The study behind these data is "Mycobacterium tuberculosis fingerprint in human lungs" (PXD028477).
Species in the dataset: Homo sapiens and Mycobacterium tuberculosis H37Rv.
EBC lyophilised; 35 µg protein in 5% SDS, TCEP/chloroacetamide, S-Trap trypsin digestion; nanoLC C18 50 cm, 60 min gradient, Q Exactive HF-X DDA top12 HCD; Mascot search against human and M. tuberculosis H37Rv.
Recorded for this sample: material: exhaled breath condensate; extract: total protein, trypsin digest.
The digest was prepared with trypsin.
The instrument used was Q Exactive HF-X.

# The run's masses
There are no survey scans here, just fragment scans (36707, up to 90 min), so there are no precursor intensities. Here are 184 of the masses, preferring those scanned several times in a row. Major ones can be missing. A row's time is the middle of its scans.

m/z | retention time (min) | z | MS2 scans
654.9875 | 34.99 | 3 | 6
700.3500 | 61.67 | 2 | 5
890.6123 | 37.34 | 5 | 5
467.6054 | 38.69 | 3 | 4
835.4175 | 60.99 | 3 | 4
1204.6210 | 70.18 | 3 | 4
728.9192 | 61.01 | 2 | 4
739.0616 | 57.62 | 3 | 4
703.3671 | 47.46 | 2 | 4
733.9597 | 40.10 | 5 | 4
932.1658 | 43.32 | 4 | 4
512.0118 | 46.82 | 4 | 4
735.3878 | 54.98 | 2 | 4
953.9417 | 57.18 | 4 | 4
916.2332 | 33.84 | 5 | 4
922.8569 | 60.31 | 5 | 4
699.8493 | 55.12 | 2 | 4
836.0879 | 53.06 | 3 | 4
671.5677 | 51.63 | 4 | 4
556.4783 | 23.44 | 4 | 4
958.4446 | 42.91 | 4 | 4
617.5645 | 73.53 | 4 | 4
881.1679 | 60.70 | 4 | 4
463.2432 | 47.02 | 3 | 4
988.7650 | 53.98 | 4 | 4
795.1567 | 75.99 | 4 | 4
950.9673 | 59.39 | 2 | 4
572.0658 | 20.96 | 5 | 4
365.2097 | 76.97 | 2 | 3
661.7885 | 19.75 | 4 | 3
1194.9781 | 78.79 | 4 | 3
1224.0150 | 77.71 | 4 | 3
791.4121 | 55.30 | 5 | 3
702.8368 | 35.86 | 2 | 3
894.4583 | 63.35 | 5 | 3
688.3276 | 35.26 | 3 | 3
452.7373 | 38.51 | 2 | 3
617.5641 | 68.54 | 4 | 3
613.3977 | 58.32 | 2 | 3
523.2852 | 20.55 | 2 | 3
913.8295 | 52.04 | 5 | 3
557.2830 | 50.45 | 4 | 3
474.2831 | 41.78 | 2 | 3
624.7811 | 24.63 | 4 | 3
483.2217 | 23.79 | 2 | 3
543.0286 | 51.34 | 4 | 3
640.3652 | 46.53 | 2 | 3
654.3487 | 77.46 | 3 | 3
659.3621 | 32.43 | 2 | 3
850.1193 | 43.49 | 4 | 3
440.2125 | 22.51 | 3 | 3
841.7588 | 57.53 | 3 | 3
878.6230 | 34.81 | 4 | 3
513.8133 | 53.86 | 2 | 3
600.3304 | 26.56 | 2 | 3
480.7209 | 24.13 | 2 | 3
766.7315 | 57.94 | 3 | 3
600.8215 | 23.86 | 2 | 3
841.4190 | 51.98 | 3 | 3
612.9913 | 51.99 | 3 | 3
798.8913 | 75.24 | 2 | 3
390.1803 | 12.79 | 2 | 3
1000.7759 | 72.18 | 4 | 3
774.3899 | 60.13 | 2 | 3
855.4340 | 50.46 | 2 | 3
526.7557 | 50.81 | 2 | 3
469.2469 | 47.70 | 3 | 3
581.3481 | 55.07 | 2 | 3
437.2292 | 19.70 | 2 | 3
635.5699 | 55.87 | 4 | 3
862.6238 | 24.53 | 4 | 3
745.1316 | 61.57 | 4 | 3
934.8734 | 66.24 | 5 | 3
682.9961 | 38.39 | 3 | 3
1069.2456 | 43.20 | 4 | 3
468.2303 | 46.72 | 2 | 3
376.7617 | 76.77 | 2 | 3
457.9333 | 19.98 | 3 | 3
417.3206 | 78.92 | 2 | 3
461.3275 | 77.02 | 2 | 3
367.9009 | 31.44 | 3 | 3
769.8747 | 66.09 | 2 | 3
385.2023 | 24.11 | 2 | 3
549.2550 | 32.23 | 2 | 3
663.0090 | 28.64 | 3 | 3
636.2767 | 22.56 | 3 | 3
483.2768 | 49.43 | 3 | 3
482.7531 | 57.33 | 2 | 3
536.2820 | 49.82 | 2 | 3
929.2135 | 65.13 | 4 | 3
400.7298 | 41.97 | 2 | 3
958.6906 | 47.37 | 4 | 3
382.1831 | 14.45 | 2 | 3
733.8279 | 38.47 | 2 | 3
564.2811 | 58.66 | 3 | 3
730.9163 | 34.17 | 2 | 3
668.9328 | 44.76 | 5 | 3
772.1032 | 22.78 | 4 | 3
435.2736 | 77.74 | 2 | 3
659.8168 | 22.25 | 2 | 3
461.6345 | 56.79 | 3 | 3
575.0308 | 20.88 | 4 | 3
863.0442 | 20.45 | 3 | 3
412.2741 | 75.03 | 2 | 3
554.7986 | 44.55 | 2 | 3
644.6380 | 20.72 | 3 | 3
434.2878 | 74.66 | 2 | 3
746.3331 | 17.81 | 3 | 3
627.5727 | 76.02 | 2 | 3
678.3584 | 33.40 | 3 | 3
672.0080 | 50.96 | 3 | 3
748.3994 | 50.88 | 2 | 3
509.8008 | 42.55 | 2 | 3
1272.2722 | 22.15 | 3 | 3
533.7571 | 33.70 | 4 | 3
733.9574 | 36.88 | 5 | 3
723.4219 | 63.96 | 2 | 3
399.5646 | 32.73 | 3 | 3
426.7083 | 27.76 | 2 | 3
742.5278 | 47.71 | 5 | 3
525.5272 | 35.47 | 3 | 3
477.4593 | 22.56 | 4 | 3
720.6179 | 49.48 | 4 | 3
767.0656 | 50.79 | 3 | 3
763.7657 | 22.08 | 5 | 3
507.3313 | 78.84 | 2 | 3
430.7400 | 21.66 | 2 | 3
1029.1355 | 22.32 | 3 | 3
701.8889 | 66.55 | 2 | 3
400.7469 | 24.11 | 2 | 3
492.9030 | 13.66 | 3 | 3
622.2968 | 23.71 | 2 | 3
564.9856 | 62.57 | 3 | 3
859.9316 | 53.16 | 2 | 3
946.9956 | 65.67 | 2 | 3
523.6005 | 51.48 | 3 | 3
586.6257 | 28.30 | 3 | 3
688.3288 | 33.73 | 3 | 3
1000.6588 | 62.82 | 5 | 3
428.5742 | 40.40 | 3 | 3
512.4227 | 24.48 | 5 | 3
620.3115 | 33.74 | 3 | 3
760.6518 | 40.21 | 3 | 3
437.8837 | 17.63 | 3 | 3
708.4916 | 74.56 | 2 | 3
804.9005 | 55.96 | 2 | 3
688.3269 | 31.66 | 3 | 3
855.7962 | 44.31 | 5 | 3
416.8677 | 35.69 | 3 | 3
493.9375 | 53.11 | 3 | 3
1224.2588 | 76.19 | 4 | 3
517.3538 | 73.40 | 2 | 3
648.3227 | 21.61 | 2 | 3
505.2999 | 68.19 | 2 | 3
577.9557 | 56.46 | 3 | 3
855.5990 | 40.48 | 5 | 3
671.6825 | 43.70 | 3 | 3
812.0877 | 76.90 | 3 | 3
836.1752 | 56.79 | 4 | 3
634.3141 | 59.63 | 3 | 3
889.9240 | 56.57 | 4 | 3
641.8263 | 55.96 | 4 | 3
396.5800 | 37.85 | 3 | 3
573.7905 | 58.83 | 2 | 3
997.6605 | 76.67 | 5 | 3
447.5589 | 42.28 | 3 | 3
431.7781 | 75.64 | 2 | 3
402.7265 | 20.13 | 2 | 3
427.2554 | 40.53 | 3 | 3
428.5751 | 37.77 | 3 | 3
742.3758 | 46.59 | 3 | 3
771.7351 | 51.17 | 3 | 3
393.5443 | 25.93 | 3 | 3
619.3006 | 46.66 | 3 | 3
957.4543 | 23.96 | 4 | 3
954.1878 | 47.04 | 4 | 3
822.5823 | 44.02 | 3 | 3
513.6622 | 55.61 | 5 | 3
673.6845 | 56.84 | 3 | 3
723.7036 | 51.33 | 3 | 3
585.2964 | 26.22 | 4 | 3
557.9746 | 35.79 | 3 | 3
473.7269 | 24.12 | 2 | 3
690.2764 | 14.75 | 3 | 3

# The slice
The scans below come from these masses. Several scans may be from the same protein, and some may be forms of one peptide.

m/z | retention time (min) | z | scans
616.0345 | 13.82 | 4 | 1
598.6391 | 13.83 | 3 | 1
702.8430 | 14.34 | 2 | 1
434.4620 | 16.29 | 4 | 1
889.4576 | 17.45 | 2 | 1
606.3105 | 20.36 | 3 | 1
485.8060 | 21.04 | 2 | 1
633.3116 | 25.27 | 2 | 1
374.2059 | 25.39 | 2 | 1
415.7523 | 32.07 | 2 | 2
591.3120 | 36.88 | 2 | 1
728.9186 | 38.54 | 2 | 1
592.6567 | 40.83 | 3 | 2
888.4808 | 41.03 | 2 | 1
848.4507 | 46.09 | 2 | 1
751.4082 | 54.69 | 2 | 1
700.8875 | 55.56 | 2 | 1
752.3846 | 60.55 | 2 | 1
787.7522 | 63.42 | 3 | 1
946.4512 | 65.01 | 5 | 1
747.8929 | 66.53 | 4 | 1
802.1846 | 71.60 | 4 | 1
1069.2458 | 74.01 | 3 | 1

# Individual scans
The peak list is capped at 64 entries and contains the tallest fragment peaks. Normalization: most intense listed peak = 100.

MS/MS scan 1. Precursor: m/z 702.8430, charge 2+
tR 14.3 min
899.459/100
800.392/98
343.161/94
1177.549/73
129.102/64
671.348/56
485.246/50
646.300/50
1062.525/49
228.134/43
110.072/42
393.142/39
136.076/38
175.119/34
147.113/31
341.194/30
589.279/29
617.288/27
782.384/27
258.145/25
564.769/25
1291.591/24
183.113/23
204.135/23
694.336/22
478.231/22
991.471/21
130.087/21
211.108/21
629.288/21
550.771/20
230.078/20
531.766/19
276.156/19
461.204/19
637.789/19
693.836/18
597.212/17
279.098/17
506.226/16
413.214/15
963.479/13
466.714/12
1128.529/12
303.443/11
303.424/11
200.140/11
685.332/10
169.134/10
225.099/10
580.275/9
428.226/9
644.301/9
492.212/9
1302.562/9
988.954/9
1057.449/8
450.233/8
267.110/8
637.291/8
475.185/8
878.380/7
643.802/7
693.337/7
Annotated peaks:
- H immonium, 110.072
- y1-18, 129.102
- y1-17, 130.087
- Y immonium, 136.076
- y1, 147.113
- a2, 200.140
- y2, 204.135
- b2-17, 211.108
- int SH, 225.099
- b2, 228.134
- int ND, 230.078
- int DY, 279.098
- y3, 341.194
- b3, 343.161
- int NDY, 393.142
- y4, 428.226
- y8^2, 450.233
- a4, 478.231
- y5, 485.246
- int NDYV, 492.212
- b4, 506.226
- y9^2, 531.766
- y10-18^2, 580.275
- y10^2, 589.279
- y11-18^2, 637.291
- y11-17^2, 637.789
- y11^2, 646.300
- y6, 671.348
- prec-18^2, 693.836
- prec-17^2, 694.336
- y7-18, 782.384
- y7, 800.392
- y8, 899.459
- y9, 1062.525
- y10, 1177.549
- y11, 1291.591
Interpretation: INDYVEK(cm)GSHGK - 0.75

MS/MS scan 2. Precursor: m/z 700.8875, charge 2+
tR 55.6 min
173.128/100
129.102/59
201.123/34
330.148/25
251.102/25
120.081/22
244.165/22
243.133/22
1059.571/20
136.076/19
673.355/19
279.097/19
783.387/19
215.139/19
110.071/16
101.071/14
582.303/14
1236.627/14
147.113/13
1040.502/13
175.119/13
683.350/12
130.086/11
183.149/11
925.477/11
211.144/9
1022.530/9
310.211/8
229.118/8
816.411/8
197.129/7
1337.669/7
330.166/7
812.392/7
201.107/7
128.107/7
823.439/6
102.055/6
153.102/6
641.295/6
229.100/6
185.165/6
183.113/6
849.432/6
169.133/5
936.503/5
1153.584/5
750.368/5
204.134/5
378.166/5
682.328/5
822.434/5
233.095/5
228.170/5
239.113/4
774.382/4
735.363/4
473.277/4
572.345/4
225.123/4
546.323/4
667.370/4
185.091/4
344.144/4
Annotated peaks:
- a1, 102.055
- y1-18, 129.102
- y1-17, 130.086
- Y immonium, 136.076
- y1, 147.113
- a2, 215.139
- b2-18, 225.123
- b2, 243.133
- y2, 244.165
- int LVP, 310.211
- int VED, 344.144
- int PLVY, 473.277
- int PLVYV, 572.345
- y6, 750.368
- y7, 849.432
- y9, 1059.571
Interpretation: ELVPLVYVEDPK - 0.99

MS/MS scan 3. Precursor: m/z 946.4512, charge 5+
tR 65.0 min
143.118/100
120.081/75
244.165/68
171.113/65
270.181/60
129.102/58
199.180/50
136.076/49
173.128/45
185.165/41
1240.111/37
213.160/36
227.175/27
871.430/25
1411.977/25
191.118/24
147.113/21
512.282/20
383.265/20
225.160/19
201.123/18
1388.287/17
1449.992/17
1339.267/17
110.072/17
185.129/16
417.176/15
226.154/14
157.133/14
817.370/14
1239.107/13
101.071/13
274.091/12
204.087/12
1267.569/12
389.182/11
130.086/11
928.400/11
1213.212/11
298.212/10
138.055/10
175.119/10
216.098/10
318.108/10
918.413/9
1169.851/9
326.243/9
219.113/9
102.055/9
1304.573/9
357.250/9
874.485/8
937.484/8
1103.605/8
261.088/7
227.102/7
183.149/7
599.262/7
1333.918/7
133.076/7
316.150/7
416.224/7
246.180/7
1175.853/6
Annotated peaks: none made
Interpretation: unknown

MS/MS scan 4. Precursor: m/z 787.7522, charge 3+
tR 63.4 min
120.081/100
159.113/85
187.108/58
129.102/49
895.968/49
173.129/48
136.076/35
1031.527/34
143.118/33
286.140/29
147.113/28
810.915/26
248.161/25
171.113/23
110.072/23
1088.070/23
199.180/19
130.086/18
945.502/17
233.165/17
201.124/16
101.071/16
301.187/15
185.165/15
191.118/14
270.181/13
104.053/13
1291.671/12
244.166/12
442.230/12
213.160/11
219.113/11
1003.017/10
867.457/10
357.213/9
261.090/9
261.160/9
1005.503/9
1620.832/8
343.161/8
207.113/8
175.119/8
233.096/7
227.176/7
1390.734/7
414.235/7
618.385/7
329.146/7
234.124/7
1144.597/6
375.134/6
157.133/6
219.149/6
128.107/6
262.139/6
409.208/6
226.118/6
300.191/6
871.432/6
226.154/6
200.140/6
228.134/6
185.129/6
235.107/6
Annotated peaks:
- F immonium, 120.081
- y1-18, 129.102
- y1-17, 130.086
- int LG-28, 143.118
- y1, 147.113
- a2, 159.113
- int LG, 171.113
- int VL-28, 185.165
- b2, 187.108
- y4-17^2, 201.124
- int FS-28, 207.113
- int VL, 213.160
- int FS, 235.107
- y2, 248.161
- int VLG, 270.181
- int LGD, 286.140
- b3, 300.191
- int GDVG, 329.146
- b4, 357.213
- y6, 618.385
- y15^2, 810.915
- y16^2, 867.457
- y17^2, 895.968
- y18^2, 945.502
- y19^2, 1003.017
- y20^2, 1031.527
- y21^2, 1088.070
- y11, 1144.597
- y12, 1291.671
- y13, 1390.734
- y15, 1620.832
Interpretation: SVLGDVGITEVFSD(-h2o)RADLSGITK - 0.35; alternatively SVLGDVGITEVFSDRAD(-h2o)LSGITK - 0.35; alternatively SVLGDVGITEVFS(-h2o)DRADLSGITK - 0.20

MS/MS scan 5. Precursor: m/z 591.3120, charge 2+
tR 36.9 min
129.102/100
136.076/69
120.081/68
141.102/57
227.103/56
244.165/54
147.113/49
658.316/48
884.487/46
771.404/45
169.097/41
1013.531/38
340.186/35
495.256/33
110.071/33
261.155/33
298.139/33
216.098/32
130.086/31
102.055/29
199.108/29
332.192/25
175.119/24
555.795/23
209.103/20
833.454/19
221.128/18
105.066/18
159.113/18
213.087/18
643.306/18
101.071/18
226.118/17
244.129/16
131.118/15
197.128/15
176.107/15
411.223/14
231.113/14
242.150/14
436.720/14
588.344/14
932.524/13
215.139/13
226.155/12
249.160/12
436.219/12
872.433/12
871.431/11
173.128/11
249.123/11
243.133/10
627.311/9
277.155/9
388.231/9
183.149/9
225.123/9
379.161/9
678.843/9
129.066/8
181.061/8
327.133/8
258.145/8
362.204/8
Annotated peaks:
- E immonium, 102.055
- y1-18, 129.102
- y1-17, 130.086
- Y immonium, 136.076
- a2, 141.102
- y1, 147.113
- b2, 169.097
- y2-17, 244.129
- y2, 261.155
- b3, 298.139
- y3, 332.192
- int PEL, 340.186
- b4, 411.223
- y4, 495.256
- y9^2, 555.795
- y5, 658.316
- y6, 771.404
- y7, 884.487
- y8, 1013.531
Interpretation: APELLYYANK - 0.99

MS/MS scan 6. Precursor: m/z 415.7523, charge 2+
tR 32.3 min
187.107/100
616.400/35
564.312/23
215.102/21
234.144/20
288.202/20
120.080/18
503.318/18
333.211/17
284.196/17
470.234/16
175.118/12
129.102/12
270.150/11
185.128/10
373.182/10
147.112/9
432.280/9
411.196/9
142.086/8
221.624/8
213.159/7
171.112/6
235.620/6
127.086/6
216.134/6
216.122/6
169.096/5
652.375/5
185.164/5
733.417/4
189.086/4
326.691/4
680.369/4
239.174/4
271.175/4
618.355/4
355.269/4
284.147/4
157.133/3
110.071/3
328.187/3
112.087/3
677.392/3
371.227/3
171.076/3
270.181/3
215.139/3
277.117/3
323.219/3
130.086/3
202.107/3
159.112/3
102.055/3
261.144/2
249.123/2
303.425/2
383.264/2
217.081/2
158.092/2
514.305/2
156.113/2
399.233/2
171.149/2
Annotated peaks:
- y1-18, 129.102
- y1-17, 130.086
- y1, 147.112
- int LA-28, 157.133
- int AV, 171.112
- int LA, 185.128
- int VL-28, 185.164
- a2, 187.107
- int VL, 213.159
- b2, 215.102
- y2-18, 216.134
- y2, 234.144
- int AVV, 270.181
- int VLA, 284.196
- b3, 328.187
- y3, 333.211
- int VLAV, 383.264
- y4, 432.280
- y5, 503.318
- y6, 616.400
Interpretation: DVLAVVSK - 0.99
Protein: Co-chaperonin GroES (groES, P9WPE5, Mycobacterium tuberculosis)

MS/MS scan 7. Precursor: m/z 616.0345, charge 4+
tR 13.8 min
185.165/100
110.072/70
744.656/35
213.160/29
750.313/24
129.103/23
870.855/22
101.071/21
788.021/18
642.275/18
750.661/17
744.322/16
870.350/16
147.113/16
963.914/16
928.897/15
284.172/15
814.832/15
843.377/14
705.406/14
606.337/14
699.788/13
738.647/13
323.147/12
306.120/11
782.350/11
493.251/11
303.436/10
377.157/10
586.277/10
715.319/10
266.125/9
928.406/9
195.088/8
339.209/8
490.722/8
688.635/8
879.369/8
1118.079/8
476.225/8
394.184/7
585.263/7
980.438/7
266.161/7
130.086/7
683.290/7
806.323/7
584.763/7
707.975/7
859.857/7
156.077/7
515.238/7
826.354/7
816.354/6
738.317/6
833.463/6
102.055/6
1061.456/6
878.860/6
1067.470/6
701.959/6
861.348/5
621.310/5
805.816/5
Annotated peaks:
- Q immonium, 101.071
- E immonium, 102.055
- H immonium, 110.072
- y1-18, 129.103
- y1-17, 130.086
- y1, 147.113
- a2, 185.165
- int GH, 195.088
- b2, 213.160
- int HQ, 266.125
- y2-18, 266.161
- y2, 284.172
- int QGH, 323.147
- int QGHA, 394.184
- y8^2, 490.722
- y4, 515.238
- y10^2, 584.763
- y10^2+i, 585.263
- y5, 586.277
- b6, 606.337
- y11^2, 642.275
- y18^3, 688.635
- y12^2, 699.788
- b7, 705.406
- y6, 715.319
- y13^2, 750.313
- y21^3, 788.021
- y14-17^2, 806.323
- y14^2, 814.832
- y7-17, 826.354
- b8, 833.463
- y7, 843.377
- y15-17^2, 870.350
- y15-17^2+i, 870.855
- y15^2, 878.860
- y15^2+i, 879.369
- y16^2, 928.406
- y17^2, 963.914
- y8, 980.438
- y9, 1067.470
Interpretation: VLQGHAVQETDDTSHQEAAC(cam)HK - 0.99

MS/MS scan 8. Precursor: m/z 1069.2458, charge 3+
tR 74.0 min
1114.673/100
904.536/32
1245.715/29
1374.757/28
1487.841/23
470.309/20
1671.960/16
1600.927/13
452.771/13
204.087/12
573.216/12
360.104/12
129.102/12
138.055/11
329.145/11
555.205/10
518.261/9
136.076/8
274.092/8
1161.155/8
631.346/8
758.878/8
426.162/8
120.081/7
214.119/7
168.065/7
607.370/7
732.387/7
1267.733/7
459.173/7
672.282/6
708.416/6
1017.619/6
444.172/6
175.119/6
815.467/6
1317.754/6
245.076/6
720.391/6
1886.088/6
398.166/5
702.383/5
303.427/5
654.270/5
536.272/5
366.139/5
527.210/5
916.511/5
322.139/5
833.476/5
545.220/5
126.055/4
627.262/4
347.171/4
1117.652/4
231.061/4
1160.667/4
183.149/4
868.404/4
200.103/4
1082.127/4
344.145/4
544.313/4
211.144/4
Annotated peaks:
- Y immonium, 136.076
- y1, 175.119
- int PL-28, 183.149
- int PL, 211.144
- b3, 214.119
- int DD, 231.061
- int DE, 245.076
- int SAY, 322.139
- b4, 329.145
- int DEV, 344.145
- int DDE, 360.104
- b5-18, 426.162
- b5, 444.172
- y8^2, 452.771
- int VDDE, 459.173
- y4, 470.309
- a6, 545.220
- b6-18, 555.205
- b6, 573.216
- y5, 607.370
- b7-18, 654.270
- b7, 672.282
- y6, 708.416
- b9-18, 868.404
- y8, 904.536
- y9, 1017.619
- y10, 1114.673
- y21^2, 1160.667
- y11, 1245.715
- y23^2, 1267.733
- y12, 1374.757
- y13, 1487.841
- y14, 1600.927
- y15, 1671.960
- y17, 1886.088
Interpretation: GGVDDEVTLSAYITIALLEMPLPVTHPVVR - 0.99

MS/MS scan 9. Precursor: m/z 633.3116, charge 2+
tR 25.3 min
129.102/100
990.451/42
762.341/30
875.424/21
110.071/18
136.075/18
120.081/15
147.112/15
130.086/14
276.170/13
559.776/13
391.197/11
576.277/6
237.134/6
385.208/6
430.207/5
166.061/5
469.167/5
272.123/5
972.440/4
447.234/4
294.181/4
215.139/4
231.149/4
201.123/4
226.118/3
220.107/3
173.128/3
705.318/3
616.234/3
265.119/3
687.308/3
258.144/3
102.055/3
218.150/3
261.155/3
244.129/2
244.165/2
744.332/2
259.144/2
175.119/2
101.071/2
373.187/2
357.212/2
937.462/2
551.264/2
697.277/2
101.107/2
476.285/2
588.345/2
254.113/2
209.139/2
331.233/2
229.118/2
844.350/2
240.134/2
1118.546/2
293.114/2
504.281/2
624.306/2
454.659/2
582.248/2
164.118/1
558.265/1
Annotated peaks:
- K immonium, 101.107
- E immonium, 102.055
- H immonium, 110.071
- F immonium, 120.081
- y1-18, 129.102
- y1-17, 130.086
- y1, 147.112
- int DL-28, 201.123
- int DL, 229.118
- int KD, 244.129
- b2-17, 259.144
- b2, 276.170
- y2, 294.181
- int KDL, 357.212
- b3-18, 373.187
- b3, 391.197
- y3-17, 430.207
- y3, 447.234
- int GEEH(ox), 469.167
- a4, 476.285
- b4, 504.281
- y4-18, 558.265
- y9^2, 559.776
- y4, 576.277
- prec-18^2, 624.306
- y5-18, 687.308
- y5, 705.318
- y6-18, 744.332
- y6, 762.341
- y7, 875.424
- b8, 972.440
- y8, 990.451
- y9, 1118.546
Interpretation: FKDLGEEH(ox)FK - 0.90

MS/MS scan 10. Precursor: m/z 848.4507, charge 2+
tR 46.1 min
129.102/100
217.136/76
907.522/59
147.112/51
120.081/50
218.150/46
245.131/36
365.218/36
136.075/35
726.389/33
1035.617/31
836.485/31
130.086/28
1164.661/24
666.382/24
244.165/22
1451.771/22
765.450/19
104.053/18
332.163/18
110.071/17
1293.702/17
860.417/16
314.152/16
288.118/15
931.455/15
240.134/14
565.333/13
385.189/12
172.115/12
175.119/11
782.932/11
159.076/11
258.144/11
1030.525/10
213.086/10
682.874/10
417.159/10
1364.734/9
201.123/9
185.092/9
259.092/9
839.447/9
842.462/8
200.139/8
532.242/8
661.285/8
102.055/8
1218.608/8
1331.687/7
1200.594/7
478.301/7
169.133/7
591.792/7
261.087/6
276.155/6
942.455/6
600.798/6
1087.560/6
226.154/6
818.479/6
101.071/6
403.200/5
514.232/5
Annotated peaks:
- E immonium, 102.055
- M immonium, 104.053
- F immonium, 120.081
- y1-18, 129.102
- y1-17, 130.086
- y1, 147.112
- int SA, 159.076
- y2-18, 200.139
- y2-17, 201.123
- a2, 217.136
- y2, 218.150
- int EK-18, 240.134
- b2, 245.131
- int EK, 258.144
- int EE, 259.092
- int SAE, 288.118
- b3-18, 314.152
- b3, 332.163
- y3, 365.218
- b4-18, 385.189
- b4, 403.200
- int SAEE, 417.159
- y4, 478.301
- b5-18, 514.232
- b5, 532.242
- y5, 565.333
- b12-18^2, 600.798
- b6, 661.285
- y6, 666.382
- y13^2, 682.874
- y14^2, 726.389
- y7, 765.450
- y15^2, 782.932
- y8-18, 818.479
- y8, 836.485
- prec-18^2, 839.447
- b8, 860.417
- y9, 907.522
- b9, 931.455
- b10, 1030.525
- y10, 1035.617
- y11, 1164.661
- b12-18, 1200.594
- b12, 1218.608
- y12, 1293.702
- b13, 1331.687
- y13, 1364.734
- y14, 1451.771
Interpretation: MLSAEEKAAVTSLFAK - 0.99

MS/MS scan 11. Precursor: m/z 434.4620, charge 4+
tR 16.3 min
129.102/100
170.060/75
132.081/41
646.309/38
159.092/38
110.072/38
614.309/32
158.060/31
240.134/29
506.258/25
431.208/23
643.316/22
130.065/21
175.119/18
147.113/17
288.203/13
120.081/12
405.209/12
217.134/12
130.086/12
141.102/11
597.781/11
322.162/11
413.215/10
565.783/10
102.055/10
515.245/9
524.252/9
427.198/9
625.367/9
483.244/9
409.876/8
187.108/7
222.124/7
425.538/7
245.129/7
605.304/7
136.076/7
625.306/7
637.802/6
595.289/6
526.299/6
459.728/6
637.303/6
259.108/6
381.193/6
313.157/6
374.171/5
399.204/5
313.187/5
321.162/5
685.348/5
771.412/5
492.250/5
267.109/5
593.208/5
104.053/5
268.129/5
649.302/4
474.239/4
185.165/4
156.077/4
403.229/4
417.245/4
Annotated peaks:
- E immonium, 102.055
- M immonium, 104.053
- H immonium, 110.072
- F immonium, 120.081
- W immonium, 159.092
- y1, 175.119
- y5-18^2, 313.157
- y5^2, 322.162
- int PFE, 374.171
- y3, 405.209
- b3-17, 427.198
- y10^3, 431.208
- y7^2, 459.728
- y8-64^2, 492.250
- y4, 506.258
- y8-18^2, 515.245
- y8^2, 524.252
- y9-64^2, 565.783
- y9^2, 597.781
- y10-64^2, 614.309
- y5-18, 625.306
- y10-18^2, 637.303
- y10-17^2, 637.802
- y5, 643.316
- y10^2, 646.309
- int PFEM(ox)K, 649.302
- y6, 771.412
Interpretation: WEKPFEM(ox)KHTTER - 0.99

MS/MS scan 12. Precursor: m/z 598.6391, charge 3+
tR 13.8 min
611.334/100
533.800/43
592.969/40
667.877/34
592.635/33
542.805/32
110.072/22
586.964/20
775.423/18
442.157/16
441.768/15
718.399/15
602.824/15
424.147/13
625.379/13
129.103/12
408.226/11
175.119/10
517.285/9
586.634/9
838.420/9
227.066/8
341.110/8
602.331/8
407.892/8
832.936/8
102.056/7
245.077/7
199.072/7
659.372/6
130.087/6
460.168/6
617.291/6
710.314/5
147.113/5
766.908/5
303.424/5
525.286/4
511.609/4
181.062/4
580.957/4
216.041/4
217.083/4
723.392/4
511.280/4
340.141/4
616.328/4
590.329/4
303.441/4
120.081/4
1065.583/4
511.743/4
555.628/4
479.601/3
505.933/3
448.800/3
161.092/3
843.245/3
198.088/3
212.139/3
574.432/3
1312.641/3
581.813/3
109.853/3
Annotated peaks:
- a1, 102.056
- H immonium, 110.072
- y1, 175.119
- a2, 217.083
- b2-18, 227.066
- b2, 245.077
- int HW(ox), 340.141
- b3-18, 341.110
- y7^2, 441.768
- b4-18, 442.157
- b4, 460.168
- y12^3, 517.285
- y8-18^2, 533.800
- y8^2, 542.805
- y13^3, 555.628
- prec-18^3, 592.635
- prec-17^3, 592.969
- y9-18^2, 602.331
- y9-17^2, 602.824
- y9^2, 611.334
- y5, 625.379
- y10^2, 667.877
- b6, 710.314
- y11^2, 718.399
- y12-17^2, 766.908
- y12^2, 775.423
- y13^2, 832.936
Interpretation: EDNTIHW(ox)TRPQKPR - 0.90

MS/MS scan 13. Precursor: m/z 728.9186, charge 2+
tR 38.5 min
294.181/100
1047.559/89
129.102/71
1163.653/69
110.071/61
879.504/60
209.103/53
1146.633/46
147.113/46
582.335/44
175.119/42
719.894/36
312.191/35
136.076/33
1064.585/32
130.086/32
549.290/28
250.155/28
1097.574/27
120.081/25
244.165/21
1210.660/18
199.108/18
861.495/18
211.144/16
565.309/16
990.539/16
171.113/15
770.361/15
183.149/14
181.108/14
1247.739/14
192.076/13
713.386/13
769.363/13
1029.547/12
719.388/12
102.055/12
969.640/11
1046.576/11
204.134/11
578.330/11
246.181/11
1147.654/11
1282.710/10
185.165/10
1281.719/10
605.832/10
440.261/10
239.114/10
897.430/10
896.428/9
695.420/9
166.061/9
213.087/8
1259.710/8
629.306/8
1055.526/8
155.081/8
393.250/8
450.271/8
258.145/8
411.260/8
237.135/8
Annotated peaks:
- int PG, 155.081
- y1, 175.119
- int PI-28, 183.149
- int PI, 211.144
- b3, 294.181
- b4, 393.250
- y9^2, 440.261
- b5, 450.271
- y6-17, 565.309
- b6, 578.330
- y6, 582.335
- y7, 695.420
- y9-18, 861.495
- y9, 879.504
- y10-17, 990.539
- y11-18, 1046.576
- y11-17, 1047.559
- y11, 1064.585
- y12-17, 1146.633
- y12, 1163.653
- y13-17, 1259.710
- b14, 1282.710
Interpretation: T(-h2o)PIVGQPSIPGGPVR - 0.40

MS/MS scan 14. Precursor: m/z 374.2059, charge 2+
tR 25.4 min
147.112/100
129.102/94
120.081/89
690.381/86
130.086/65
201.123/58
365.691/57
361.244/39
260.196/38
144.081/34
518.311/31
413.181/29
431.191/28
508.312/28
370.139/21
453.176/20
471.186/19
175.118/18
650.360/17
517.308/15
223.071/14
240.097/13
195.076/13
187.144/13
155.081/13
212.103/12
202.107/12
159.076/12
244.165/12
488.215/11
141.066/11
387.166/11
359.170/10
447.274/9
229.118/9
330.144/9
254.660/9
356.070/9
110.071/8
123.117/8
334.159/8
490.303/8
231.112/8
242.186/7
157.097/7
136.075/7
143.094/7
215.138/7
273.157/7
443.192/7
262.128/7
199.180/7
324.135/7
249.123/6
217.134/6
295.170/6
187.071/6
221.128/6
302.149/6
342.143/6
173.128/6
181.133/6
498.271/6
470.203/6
Annotated peaks:
- F immonium, 120.081
- y1-18, 129.102
- y1-17, 130.086
- a2, 141.066
- y1, 147.112
- int TL-28, 187.144
- a3, 212.103
- int TL, 215.138
- int FT-28, 221.128
- int FT-18, 231.112
- b3, 240.097
- y2-18, 242.186
- int FT, 249.123
- y4^2, 254.660
- y2, 260.196
- int E(-h2o)AF, 330.144
- a4, 359.170
- y3, 361.244
- prec-17^2, 365.691
- b4, 387.166
- int E(-h2o)AFT, 431.191
- b5-18, 470.203
- b5, 488.215
- y4-18, 490.303
- y4, 508.312
- y6, 690.381
Interpretation: GE(-h2o)AFTLK - 0.70

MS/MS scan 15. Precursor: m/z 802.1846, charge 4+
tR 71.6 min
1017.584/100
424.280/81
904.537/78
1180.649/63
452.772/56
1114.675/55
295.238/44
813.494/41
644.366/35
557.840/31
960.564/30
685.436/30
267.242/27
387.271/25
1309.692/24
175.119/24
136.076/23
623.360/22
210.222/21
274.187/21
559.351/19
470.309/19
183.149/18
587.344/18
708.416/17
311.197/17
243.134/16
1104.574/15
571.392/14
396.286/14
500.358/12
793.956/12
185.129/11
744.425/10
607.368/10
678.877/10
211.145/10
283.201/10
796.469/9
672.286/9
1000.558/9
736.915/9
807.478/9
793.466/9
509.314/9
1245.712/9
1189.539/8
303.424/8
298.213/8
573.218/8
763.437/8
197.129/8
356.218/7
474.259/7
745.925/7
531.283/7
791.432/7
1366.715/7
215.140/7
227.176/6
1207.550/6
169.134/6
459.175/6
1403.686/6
Same neutral mass as scan 8, at another charge, but 2 min earlier. The peaks in common include that scan's y1, y4, y5, y6, y8, y8^2, y10 and y11.
Annotated peaks:
- Y immonium, 136.076
- y1, 175.119
- y2, 274.187
- int IAL, 298.213
- int LLE, 356.218
- y8^2, 452.772
- int VDDE, 459.175
- y4, 470.309
- y9^2, 509.314
- y10^2, 557.840
- b6, 573.218
- y5, 607.368
- y11^2, 623.360
- b7, 672.286
- y12-18^2, 678.877
- y6, 708.416
- y13^2, 744.425
- y7, 807.478
- y8, 904.537
- y10, 1114.675
- b12-18, 1189.539
- b12, 1207.550
- y11, 1245.712
Interpretation: GGVDDEVTLSAYITIALLEMPLPVTHPVVR - 0.90

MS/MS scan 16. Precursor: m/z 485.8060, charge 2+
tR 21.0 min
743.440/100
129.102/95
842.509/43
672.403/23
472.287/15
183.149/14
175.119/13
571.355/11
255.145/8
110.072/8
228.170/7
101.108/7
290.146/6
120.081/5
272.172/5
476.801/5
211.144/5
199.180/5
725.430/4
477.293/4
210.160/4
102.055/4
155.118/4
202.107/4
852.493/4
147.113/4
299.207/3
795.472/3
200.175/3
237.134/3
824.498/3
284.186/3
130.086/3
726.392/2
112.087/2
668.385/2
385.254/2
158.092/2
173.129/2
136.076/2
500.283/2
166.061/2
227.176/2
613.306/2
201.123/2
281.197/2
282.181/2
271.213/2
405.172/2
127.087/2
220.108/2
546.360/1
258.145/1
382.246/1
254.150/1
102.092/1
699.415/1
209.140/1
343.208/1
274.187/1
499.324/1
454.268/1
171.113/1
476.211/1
Annotated peaks:
- a1, 101.108
- y1-18, 129.102
- y1-17, 130.086
- y1, 147.113
- int VA, 171.113
- a2, 200.175
- b2-18, 210.160
- b2-17, 211.144
- b2, 228.170
- a3, 271.213
- b3-18, 281.197
- b3-17, 282.181
- b3, 299.207
- prec-18^2, 476.801
- prec-17^2, 477.293
- y7, 672.403
- y8-18, 725.430
- y8, 743.440
- b9, 824.498
- y9, 842.509
Interpretation: KVAGAATPKK - 0.90
Protein: Histone H1.3 (H1-3, P16402)

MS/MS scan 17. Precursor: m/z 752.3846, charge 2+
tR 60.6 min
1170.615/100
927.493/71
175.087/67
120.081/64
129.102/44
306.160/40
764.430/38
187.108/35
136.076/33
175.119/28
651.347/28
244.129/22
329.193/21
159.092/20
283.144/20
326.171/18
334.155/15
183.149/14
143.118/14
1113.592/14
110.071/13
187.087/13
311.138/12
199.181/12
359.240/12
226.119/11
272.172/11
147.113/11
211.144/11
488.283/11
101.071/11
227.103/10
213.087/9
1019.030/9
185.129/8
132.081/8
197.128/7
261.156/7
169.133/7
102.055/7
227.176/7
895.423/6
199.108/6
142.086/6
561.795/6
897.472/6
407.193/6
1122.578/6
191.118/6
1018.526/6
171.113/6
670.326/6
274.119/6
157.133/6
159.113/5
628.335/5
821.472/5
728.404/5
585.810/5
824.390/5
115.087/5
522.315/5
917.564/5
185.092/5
Annotated peaks:
- E immonium, 102.055
- F immonium, 120.081
- Y immonium, 136.076
- int IA-28, 157.133
- W immonium, 159.092
- y1, 175.119
- int IA, 185.129
- int GK(cm), 244.129
- a2, 306.160
- b2, 334.155
- y3, 359.240
- int GK(cm)Y, 407.193
- y4, 488.283
- y9^2, 585.810
- y5, 651.347
- y6, 764.430
- y7, 927.493
- y8, 1113.592
- y9, 1170.615
Interpretation: FWGK(cm)YLYEIAR - 0.75

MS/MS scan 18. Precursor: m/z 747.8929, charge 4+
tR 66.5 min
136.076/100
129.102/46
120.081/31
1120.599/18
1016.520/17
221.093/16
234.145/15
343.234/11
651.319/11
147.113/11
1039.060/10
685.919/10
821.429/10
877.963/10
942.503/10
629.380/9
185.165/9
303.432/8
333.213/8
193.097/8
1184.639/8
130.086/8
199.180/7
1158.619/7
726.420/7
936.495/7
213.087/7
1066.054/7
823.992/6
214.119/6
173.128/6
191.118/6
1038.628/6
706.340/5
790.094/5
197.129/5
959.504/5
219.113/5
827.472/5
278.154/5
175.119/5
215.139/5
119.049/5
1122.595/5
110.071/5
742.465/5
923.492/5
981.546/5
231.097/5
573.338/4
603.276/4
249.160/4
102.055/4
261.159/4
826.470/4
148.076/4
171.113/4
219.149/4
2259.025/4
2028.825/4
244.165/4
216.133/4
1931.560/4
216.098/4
Compared with scan 6, this peptide measures about 2158.05 Da heavier. The peaks in common include scan 6's y1, y2 and y3.
Annotated peaks:
- E immonium, 102.055
- y1-18, 129.102
- y1-17, 130.086
- Y immonium, 136.076
- y1, 147.113
- int AV, 171.113
- a2, 193.097
- int TE-18, 213.087
- int GGT, 216.098
- y2-18, 216.133
- b2, 221.093
- int TE, 231.097
- y2, 234.145
- y3, 333.213
- b6-18, 603.276
- y12^2, 629.380
- y13^2, 685.919
- y14^2, 742.465
- y21^3, 790.094
- y15^2, 823.992
- y25^3, 923.492
- y26^3, 942.503
- y18^2, 981.546
- y19^2, 1039.060
- y20^2, 1120.599
- y21^2, 1184.639
Interpretation: YGGTEIKYN(deam)GEEYLILSARDVLAVVSK - 0.98
Protein: Co-chaperonin GroES (groES, P9WPE5, Mycobacterium tuberculosis)

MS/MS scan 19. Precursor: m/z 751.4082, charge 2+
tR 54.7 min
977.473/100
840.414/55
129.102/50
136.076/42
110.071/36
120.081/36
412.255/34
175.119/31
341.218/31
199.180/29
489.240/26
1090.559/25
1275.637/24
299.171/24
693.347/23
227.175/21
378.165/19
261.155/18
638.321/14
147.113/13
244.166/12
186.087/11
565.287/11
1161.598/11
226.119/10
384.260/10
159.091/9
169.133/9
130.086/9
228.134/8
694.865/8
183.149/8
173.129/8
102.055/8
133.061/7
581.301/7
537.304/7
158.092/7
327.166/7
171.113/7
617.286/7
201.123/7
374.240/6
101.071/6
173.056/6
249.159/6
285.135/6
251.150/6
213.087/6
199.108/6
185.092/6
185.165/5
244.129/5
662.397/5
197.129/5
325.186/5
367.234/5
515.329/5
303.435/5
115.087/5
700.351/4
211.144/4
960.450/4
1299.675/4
Annotated peaks:
- Q immonium, 101.071
- H immonium, 110.071
- F immonium, 120.081
- y1-17, 158.092
- W immonium, 159.091
- y1, 175.119
- int NA, 186.087
- a2, 199.180
- b2, 227.175
- int LN, 228.134
- int IH, 251.150
- int HF, 285.135
- int LNA, 299.171
- b3, 341.218
- a4, 384.260
- b4, 412.255
- y7^2, 489.240
- y4, 565.287
- y9^2, 581.301
- y10^2, 638.321
- b6, 662.397
- y5, 693.347
- y11^2, 694.865
- y6, 840.414
- y7-17, 960.450
- y7, 977.473
- y8, 1090.559
- y9, 1161.598
- y10, 1275.637
Interpretation: LLNAIHFQGFWR - 0.99

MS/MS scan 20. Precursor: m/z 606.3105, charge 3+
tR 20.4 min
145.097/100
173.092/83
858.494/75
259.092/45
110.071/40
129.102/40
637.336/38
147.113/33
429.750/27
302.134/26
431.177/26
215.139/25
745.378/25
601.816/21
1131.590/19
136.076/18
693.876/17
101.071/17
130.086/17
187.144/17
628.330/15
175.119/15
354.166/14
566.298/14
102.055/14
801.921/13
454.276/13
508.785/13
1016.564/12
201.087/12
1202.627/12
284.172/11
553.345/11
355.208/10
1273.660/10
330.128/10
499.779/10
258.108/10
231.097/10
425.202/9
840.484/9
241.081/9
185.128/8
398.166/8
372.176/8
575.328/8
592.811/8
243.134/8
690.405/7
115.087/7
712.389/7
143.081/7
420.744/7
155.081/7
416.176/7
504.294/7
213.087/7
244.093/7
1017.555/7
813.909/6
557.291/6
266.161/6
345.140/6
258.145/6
Annotated peaks:
- E immonium, 102.055
- H immonium, 110.071
- int AA-28, 115.087
- y1-18, 129.102
- y1-17, 130.086
- int AA, 143.081
- a2, 145.097
- y1, 147.113
- b2-18, 155.081
- b2, 173.092
- int IA, 185.128
- int AE, 201.087
- int EI-28, 215.139
- int EE-28, 231.097
- int EE-18, 241.081
- int EI, 243.134
- int ADG, 244.093
- int AAD, 258.108
- int EE, 259.092
- y2-18, 266.161
- y2, 284.172
- b3, 302.134
- int AEE, 330.128
- int ADGT, 345.140
- int EEI-18, 354.166
- y3, 355.208
- int EEI, 372.176
- y8^2, 429.750
- b4, 431.177
- y4, 454.276
- y10-18^2, 499.779
- int PAHVV, 504.294
- y10^2, 508.785
- y5, 553.345
- y11-18^2, 557.291
- y11^2, 566.298
- int PAHVVA, 575.328
- y12-18^2, 592.811
- y12^2, 601.816
- y13-18^2, 628.330
- y13^2, 637.336
- y6, 690.405
- y14^2, 693.876
- y16-18^2, 813.909
- y8, 858.494
- y10, 1016.564
- y11, 1131.590
- y12, 1202.627
- y13, 1273.660
Interpretation: TAEEIAADGTPAHVVAHK - 0.99
Protein: Glucose-6-phosphate isomerase (pgi, P9WN69, Mycobacterium tuberculosis)

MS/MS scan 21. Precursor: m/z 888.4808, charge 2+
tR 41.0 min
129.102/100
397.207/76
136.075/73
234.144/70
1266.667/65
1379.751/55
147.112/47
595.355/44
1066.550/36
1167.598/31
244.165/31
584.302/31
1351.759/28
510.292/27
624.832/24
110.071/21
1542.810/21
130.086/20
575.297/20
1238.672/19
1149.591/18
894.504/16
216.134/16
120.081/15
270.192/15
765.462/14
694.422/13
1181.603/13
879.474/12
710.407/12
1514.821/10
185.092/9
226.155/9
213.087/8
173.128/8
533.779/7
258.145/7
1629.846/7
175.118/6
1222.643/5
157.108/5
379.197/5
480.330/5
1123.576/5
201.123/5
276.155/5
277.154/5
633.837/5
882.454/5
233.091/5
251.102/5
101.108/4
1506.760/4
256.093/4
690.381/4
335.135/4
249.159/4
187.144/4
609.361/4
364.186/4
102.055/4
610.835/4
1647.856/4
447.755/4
Annotated peaks:
- K immonium, 101.108
- E immonium, 102.055
- y1-18, 129.102
- y1-17, 130.086
- Y immonium, 136.075
- y1, 147.112
- int TV-28, 173.128
- int TV, 201.123
- y2-18, 216.134
- int YS-18, 233.091
- y2, 234.144
- int IY-28, 249.159
- int YS, 251.102
- b2, 270.192
- int IY, 277.154
- int IYS, 364.186
- y3-18, 379.197
- y3, 397.207
- b8^2, 447.755
- b4, 480.330
- y4, 510.292
- b10^2, 533.779
- b11-18^2, 575.297
- b11^2, 584.302
- b5, 595.355
- y5, 609.361
- b12-18^2, 624.832
- b12^2, 633.837
- b13^2, 690.381
- b6, 694.422
- y6, 710.407
- b7, 765.462
- prec-18^2, 879.474
- y8, 882.454
- b8, 894.504
- b10, 1066.550
- b11-18, 1149.591
- b11, 1167.598
- y11, 1181.603
- a12, 1238.672
- b12, 1266.667
- a13, 1351.759
- b13, 1379.751
- y14, 1506.760
- a14, 1514.821
- b14, 1542.810
- b15, 1629.846
Interpretation: RIPLDVAEGDTVIYSK - 0.99
Protein: Co-chaperonin GroES (groES, P9WPE5, Mycobacterium tuberculosis)

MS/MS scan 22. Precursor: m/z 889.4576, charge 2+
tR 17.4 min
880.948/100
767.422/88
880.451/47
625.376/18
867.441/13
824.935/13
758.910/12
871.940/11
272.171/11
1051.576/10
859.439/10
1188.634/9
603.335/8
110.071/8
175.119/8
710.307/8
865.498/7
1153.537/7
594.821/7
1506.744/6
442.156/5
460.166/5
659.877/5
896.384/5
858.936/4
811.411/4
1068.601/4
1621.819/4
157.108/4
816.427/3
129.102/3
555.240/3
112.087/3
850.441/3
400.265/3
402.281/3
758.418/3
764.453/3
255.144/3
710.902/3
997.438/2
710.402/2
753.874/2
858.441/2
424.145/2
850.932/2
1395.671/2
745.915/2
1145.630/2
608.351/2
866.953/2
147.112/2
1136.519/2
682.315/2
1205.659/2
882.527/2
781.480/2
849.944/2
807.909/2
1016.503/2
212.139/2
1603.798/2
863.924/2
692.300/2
Against scan 12, the neutral mass is about 15.99 Da lighter. Shared peaks include that scan's b4, b6, y1 and y5. Moved by the same mass, divided by the ion's charge: that scan's y9^2 to 603.335, y10^2 to 659.877, y11^2 to 710.402, y12^2 to 767.422, y13^2 to 824.935.
Annotated peaks:
- H immonium, 110.071
- R-17 immonium, 112.087
- y1-18, 157.108
- y1, 175.119
- y2-17, 255.144
- y2, 272.171
- y3, 400.265
- b4-18, 442.156
- b4, 460.166
- b5-18, 555.240
- y9-17^2, 594.821
- y9^2, 603.335
- y5-17, 608.351
- y5, 625.376
- y10^2, 659.877
- a6, 682.315
- b6-18, 692.300
- b6, 710.307
- y11^2, 710.402
- y11^2+i, 710.902
- b12^2, 753.874
- y12-18^2, 758.418
- y12-17^2, 758.910
- y6-17, 764.453
- y12^2, 767.422
- y6, 781.480
- y13-17^2, 816.427
- y13^2, 824.935
- y7-17, 865.498
- prec-18^2, 880.451
- prec-17^2, 880.948
- y7, 882.527
- b7, 896.384
- b8, 997.438
- y8-17, 1051.576
- y8, 1068.601
- b9-17, 1136.519
- b9, 1153.537
- y9-17, 1188.634
- y9, 1205.659
- b12, 1506.744
- b13, 1603.798
Interpretation: EDNTIHWTRPQKPR - 0.99

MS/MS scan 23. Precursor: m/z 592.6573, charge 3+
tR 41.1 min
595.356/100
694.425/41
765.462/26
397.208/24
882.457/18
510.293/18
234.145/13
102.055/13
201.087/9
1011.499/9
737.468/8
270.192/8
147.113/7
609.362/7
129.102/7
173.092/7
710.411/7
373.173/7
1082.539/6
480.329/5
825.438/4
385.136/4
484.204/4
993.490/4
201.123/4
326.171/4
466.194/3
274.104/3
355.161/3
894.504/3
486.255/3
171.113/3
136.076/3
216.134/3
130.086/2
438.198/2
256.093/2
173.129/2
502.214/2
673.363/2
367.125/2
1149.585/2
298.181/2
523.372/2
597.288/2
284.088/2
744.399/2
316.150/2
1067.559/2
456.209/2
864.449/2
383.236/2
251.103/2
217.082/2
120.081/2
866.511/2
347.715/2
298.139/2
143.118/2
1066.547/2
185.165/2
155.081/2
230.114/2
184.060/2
Same neutral mass as scan 21, in a different charge state and at about the same time. Shared peaks include scan 21's b10, y1, y2, y3, y4, y5, y6 and y8.
Annotated peaks:
- E immonium, 102.055
- y1-18, 129.102
- y1-17, 130.086
- Y immonium, 136.076
- int VA-28, 143.118
- y1, 147.113
- int VA, 171.113
- int AE-28, 173.092
- int TV-28, 173.129
- int AE, 201.087
- int TV, 201.123
- y2-18, 216.134
- int DT, 217.082
- y2, 234.145
- int YS, 251.103
- int GDT-18, 256.093
- b2, 270.192
- int GDT, 274.104
- int DTV-18, 298.139
- b5^2, 298.181
- int DTV, 316.150
- int PLD, 326.171
- b6^2, 347.715
- int GDTV, 373.173
- b7^2, 383.236
- y3, 397.208
- b4, 480.329
- y4, 510.293
- b5, 595.356
- y5, 609.362
- b6, 694.425
- y6, 710.411
- a7, 737.468
- b7, 765.462
- y7, 825.438
- y8-18, 864.449
- a8, 866.511
- y8, 882.457
- b8, 894.504
- y9-18, 993.490
- y9, 1011.499
- b10, 1066.547
- b10+i, 1067.559
- y10, 1082.539
- b11-18, 1149.585
Interpretation: RIPLDVAEGDTVIYSK - 0.99
Protein: Co-chaperonin GroES (groES, P9WPE5, Mycobacterium tuberculosis)

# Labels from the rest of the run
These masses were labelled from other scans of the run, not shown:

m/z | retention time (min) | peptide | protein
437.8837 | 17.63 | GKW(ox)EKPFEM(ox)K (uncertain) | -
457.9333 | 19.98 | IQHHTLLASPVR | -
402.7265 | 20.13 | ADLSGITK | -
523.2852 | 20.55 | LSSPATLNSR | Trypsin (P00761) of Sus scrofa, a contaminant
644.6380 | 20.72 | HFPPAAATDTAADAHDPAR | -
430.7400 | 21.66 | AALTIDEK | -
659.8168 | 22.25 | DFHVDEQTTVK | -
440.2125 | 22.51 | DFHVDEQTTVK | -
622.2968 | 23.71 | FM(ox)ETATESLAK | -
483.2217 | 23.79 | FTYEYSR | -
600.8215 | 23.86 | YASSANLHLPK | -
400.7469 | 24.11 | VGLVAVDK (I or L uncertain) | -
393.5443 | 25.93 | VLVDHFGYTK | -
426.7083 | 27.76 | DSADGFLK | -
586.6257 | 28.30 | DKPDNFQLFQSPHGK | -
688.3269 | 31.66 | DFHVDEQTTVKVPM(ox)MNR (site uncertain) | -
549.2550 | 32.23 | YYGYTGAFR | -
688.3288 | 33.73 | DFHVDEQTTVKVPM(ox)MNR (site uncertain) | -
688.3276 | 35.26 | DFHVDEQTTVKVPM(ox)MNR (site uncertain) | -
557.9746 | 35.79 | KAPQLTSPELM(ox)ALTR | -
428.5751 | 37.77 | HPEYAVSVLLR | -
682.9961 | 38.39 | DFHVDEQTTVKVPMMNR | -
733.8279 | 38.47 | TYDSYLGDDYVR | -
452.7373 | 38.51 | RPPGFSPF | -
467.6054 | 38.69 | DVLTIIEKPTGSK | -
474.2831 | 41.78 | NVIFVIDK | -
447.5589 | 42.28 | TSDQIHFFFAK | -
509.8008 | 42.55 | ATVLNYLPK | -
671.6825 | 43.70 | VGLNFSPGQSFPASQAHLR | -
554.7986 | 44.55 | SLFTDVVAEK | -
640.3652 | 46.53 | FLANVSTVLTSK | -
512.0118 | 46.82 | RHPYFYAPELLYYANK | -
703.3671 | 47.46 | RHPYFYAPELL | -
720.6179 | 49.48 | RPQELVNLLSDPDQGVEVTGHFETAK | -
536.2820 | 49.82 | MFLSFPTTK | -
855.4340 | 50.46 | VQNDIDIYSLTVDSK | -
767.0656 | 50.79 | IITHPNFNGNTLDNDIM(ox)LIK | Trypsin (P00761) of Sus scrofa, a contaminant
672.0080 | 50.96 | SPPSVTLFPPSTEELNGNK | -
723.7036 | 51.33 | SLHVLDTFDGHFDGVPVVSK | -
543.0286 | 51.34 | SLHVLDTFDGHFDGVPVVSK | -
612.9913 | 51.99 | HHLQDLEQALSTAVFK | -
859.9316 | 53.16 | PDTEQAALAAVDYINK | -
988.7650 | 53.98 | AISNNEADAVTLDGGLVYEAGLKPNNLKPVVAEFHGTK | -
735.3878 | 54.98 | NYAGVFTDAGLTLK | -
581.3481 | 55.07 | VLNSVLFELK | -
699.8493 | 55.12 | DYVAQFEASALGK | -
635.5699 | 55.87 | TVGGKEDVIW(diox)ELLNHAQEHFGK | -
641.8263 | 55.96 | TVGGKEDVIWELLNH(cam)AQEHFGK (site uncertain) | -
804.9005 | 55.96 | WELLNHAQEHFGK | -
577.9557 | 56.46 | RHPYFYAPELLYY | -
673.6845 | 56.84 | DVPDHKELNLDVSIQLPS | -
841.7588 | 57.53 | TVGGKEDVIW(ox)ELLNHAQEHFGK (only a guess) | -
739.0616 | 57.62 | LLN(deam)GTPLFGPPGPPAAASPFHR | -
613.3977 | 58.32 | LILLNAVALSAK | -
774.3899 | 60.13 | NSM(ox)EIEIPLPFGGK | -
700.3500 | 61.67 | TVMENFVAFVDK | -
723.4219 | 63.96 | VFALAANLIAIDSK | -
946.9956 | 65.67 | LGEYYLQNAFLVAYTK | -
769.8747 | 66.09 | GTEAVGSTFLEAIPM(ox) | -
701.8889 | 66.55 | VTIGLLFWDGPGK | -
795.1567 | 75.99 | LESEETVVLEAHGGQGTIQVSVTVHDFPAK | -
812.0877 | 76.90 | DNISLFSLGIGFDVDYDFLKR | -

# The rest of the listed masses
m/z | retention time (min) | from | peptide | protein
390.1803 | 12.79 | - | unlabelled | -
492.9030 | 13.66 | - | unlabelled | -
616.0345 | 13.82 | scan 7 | VLQGHAVQETDDTSHQEAAC(cam)HK | -
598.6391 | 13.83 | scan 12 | EDNTIHW(ox)TRPQKPR | -
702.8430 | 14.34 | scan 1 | INDYVEK(cm)GSHGK (uncertain) | -
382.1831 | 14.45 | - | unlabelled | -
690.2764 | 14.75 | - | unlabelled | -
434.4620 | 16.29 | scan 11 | WEKPFEM(ox)KHTTER | -
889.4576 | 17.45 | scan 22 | EDNTIHWTRPQKPR | -
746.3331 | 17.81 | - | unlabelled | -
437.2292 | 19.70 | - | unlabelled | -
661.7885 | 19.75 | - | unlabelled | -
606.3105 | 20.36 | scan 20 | TAEEIAADGTPAHVVAHK | pgi
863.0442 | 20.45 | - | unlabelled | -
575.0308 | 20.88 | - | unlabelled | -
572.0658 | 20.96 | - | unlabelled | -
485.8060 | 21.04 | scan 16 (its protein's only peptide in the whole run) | KVAGAATPKK | H1-3 (rests on one peptide)
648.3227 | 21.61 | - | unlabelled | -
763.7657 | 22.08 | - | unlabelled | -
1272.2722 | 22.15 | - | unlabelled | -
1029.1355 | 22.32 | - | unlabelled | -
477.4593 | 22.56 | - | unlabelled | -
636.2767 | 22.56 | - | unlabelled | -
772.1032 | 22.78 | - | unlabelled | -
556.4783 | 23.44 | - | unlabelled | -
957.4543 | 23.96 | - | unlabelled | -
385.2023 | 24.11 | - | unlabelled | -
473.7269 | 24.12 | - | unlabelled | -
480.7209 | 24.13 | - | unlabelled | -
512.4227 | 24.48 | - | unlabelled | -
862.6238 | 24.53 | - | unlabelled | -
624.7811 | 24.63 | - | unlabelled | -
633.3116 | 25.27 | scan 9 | FKDLGEEH(ox)FK | -
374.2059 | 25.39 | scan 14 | GE(-h2o)AFTLK (uncertain) | -
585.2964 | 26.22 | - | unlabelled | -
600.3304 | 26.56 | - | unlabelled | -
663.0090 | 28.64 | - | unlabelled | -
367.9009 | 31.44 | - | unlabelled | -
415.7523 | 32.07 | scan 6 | DVLAVVSK | groES
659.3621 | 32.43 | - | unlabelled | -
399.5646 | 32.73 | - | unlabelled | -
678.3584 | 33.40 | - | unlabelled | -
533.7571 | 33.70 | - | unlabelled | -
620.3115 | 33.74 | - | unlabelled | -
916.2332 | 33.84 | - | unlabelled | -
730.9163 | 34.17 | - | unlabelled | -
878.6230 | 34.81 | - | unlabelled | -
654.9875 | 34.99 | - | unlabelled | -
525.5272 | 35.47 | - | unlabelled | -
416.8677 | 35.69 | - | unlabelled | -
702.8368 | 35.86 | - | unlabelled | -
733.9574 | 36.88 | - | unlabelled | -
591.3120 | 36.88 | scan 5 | APELLYYANK | -
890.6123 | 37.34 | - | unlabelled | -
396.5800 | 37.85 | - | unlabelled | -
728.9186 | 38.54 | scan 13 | T(-h2o)PIVGQPSIPGGPVR (only a guess) | -
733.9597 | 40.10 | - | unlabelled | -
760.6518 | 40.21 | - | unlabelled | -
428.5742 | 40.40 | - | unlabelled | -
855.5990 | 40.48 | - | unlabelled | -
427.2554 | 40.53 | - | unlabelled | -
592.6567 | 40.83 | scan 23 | RIPLDVAEGDTVIYSK | groES
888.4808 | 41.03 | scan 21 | RIPLDVAEGDTVIYSK | groES
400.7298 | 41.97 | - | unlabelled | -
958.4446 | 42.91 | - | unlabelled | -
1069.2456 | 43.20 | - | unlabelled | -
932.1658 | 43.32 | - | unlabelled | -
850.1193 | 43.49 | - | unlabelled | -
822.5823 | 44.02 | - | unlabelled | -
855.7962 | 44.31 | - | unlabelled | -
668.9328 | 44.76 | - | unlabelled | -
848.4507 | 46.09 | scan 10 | MLSAEEKAAVTSLFAK | -
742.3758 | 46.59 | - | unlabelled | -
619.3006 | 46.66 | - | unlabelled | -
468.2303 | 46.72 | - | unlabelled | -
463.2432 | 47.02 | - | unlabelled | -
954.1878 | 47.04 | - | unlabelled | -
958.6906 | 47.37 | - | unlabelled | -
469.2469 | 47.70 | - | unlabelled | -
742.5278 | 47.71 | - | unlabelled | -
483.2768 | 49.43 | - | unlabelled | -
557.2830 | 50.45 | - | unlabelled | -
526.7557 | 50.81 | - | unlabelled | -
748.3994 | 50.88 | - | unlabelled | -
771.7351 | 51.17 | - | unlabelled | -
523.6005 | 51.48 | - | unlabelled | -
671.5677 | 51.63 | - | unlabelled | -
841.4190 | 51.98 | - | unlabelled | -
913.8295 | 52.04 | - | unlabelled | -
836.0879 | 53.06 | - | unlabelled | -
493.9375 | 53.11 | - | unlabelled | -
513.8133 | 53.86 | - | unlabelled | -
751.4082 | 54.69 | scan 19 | LLNAIHFQGFWR | -
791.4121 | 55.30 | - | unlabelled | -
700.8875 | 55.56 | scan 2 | ELVPLVYVEDPK | -
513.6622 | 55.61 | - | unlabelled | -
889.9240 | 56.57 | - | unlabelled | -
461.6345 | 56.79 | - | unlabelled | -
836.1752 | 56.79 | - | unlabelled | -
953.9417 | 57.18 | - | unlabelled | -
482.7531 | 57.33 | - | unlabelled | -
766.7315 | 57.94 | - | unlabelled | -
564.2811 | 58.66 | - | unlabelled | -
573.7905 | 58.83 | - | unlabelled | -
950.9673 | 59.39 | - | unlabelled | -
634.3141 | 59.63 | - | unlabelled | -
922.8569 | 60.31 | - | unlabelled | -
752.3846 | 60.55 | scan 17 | FWGK(cm)YLYEIAR (uncertain) | -
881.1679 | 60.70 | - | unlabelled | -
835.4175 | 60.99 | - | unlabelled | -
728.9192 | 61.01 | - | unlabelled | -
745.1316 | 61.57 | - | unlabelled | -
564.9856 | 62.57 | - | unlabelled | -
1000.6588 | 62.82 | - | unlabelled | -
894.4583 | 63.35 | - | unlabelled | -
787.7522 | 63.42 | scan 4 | SVLGDVGITEVFSD(-h2o)RADLSGITK (site uncertain) | -
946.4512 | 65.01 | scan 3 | unlabelled | -
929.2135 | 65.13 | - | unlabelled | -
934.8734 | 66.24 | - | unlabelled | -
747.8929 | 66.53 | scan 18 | YGGTEIKYN(deam)GEEYLILSARDVLAVVSK | groES
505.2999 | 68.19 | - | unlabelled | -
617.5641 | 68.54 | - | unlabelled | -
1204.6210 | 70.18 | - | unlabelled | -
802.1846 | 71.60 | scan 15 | GGVDDEVTLSAYITIALLEMPLPVTHPVVR | -
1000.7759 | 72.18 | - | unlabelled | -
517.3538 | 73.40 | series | likely an ethoxylated polymer, in a series with steps of C2H4O | -
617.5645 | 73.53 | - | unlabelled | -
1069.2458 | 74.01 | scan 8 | GGVDDEVTLSAYITIALLEMPLPVTHPVVR | -
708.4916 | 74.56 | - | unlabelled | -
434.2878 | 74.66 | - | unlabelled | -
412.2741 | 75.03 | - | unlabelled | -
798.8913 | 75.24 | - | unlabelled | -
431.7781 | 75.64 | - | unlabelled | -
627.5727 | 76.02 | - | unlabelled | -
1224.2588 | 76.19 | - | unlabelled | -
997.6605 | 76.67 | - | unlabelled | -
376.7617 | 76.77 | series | likely an ethoxylated polymer, in a series with steps of C2H4O | -
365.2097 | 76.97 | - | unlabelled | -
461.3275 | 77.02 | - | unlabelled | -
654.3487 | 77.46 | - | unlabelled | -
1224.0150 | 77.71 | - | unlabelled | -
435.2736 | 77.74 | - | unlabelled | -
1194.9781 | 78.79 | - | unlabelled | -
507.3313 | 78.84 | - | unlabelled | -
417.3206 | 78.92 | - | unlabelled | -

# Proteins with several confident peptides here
- Scans 6, 18, 21 and 23: 3 peptides of Co-chaperonin GroES (groES, P9WPE5, Mycobacterium tuberculosis). These scans cover residues 58-100 of its 100 residues.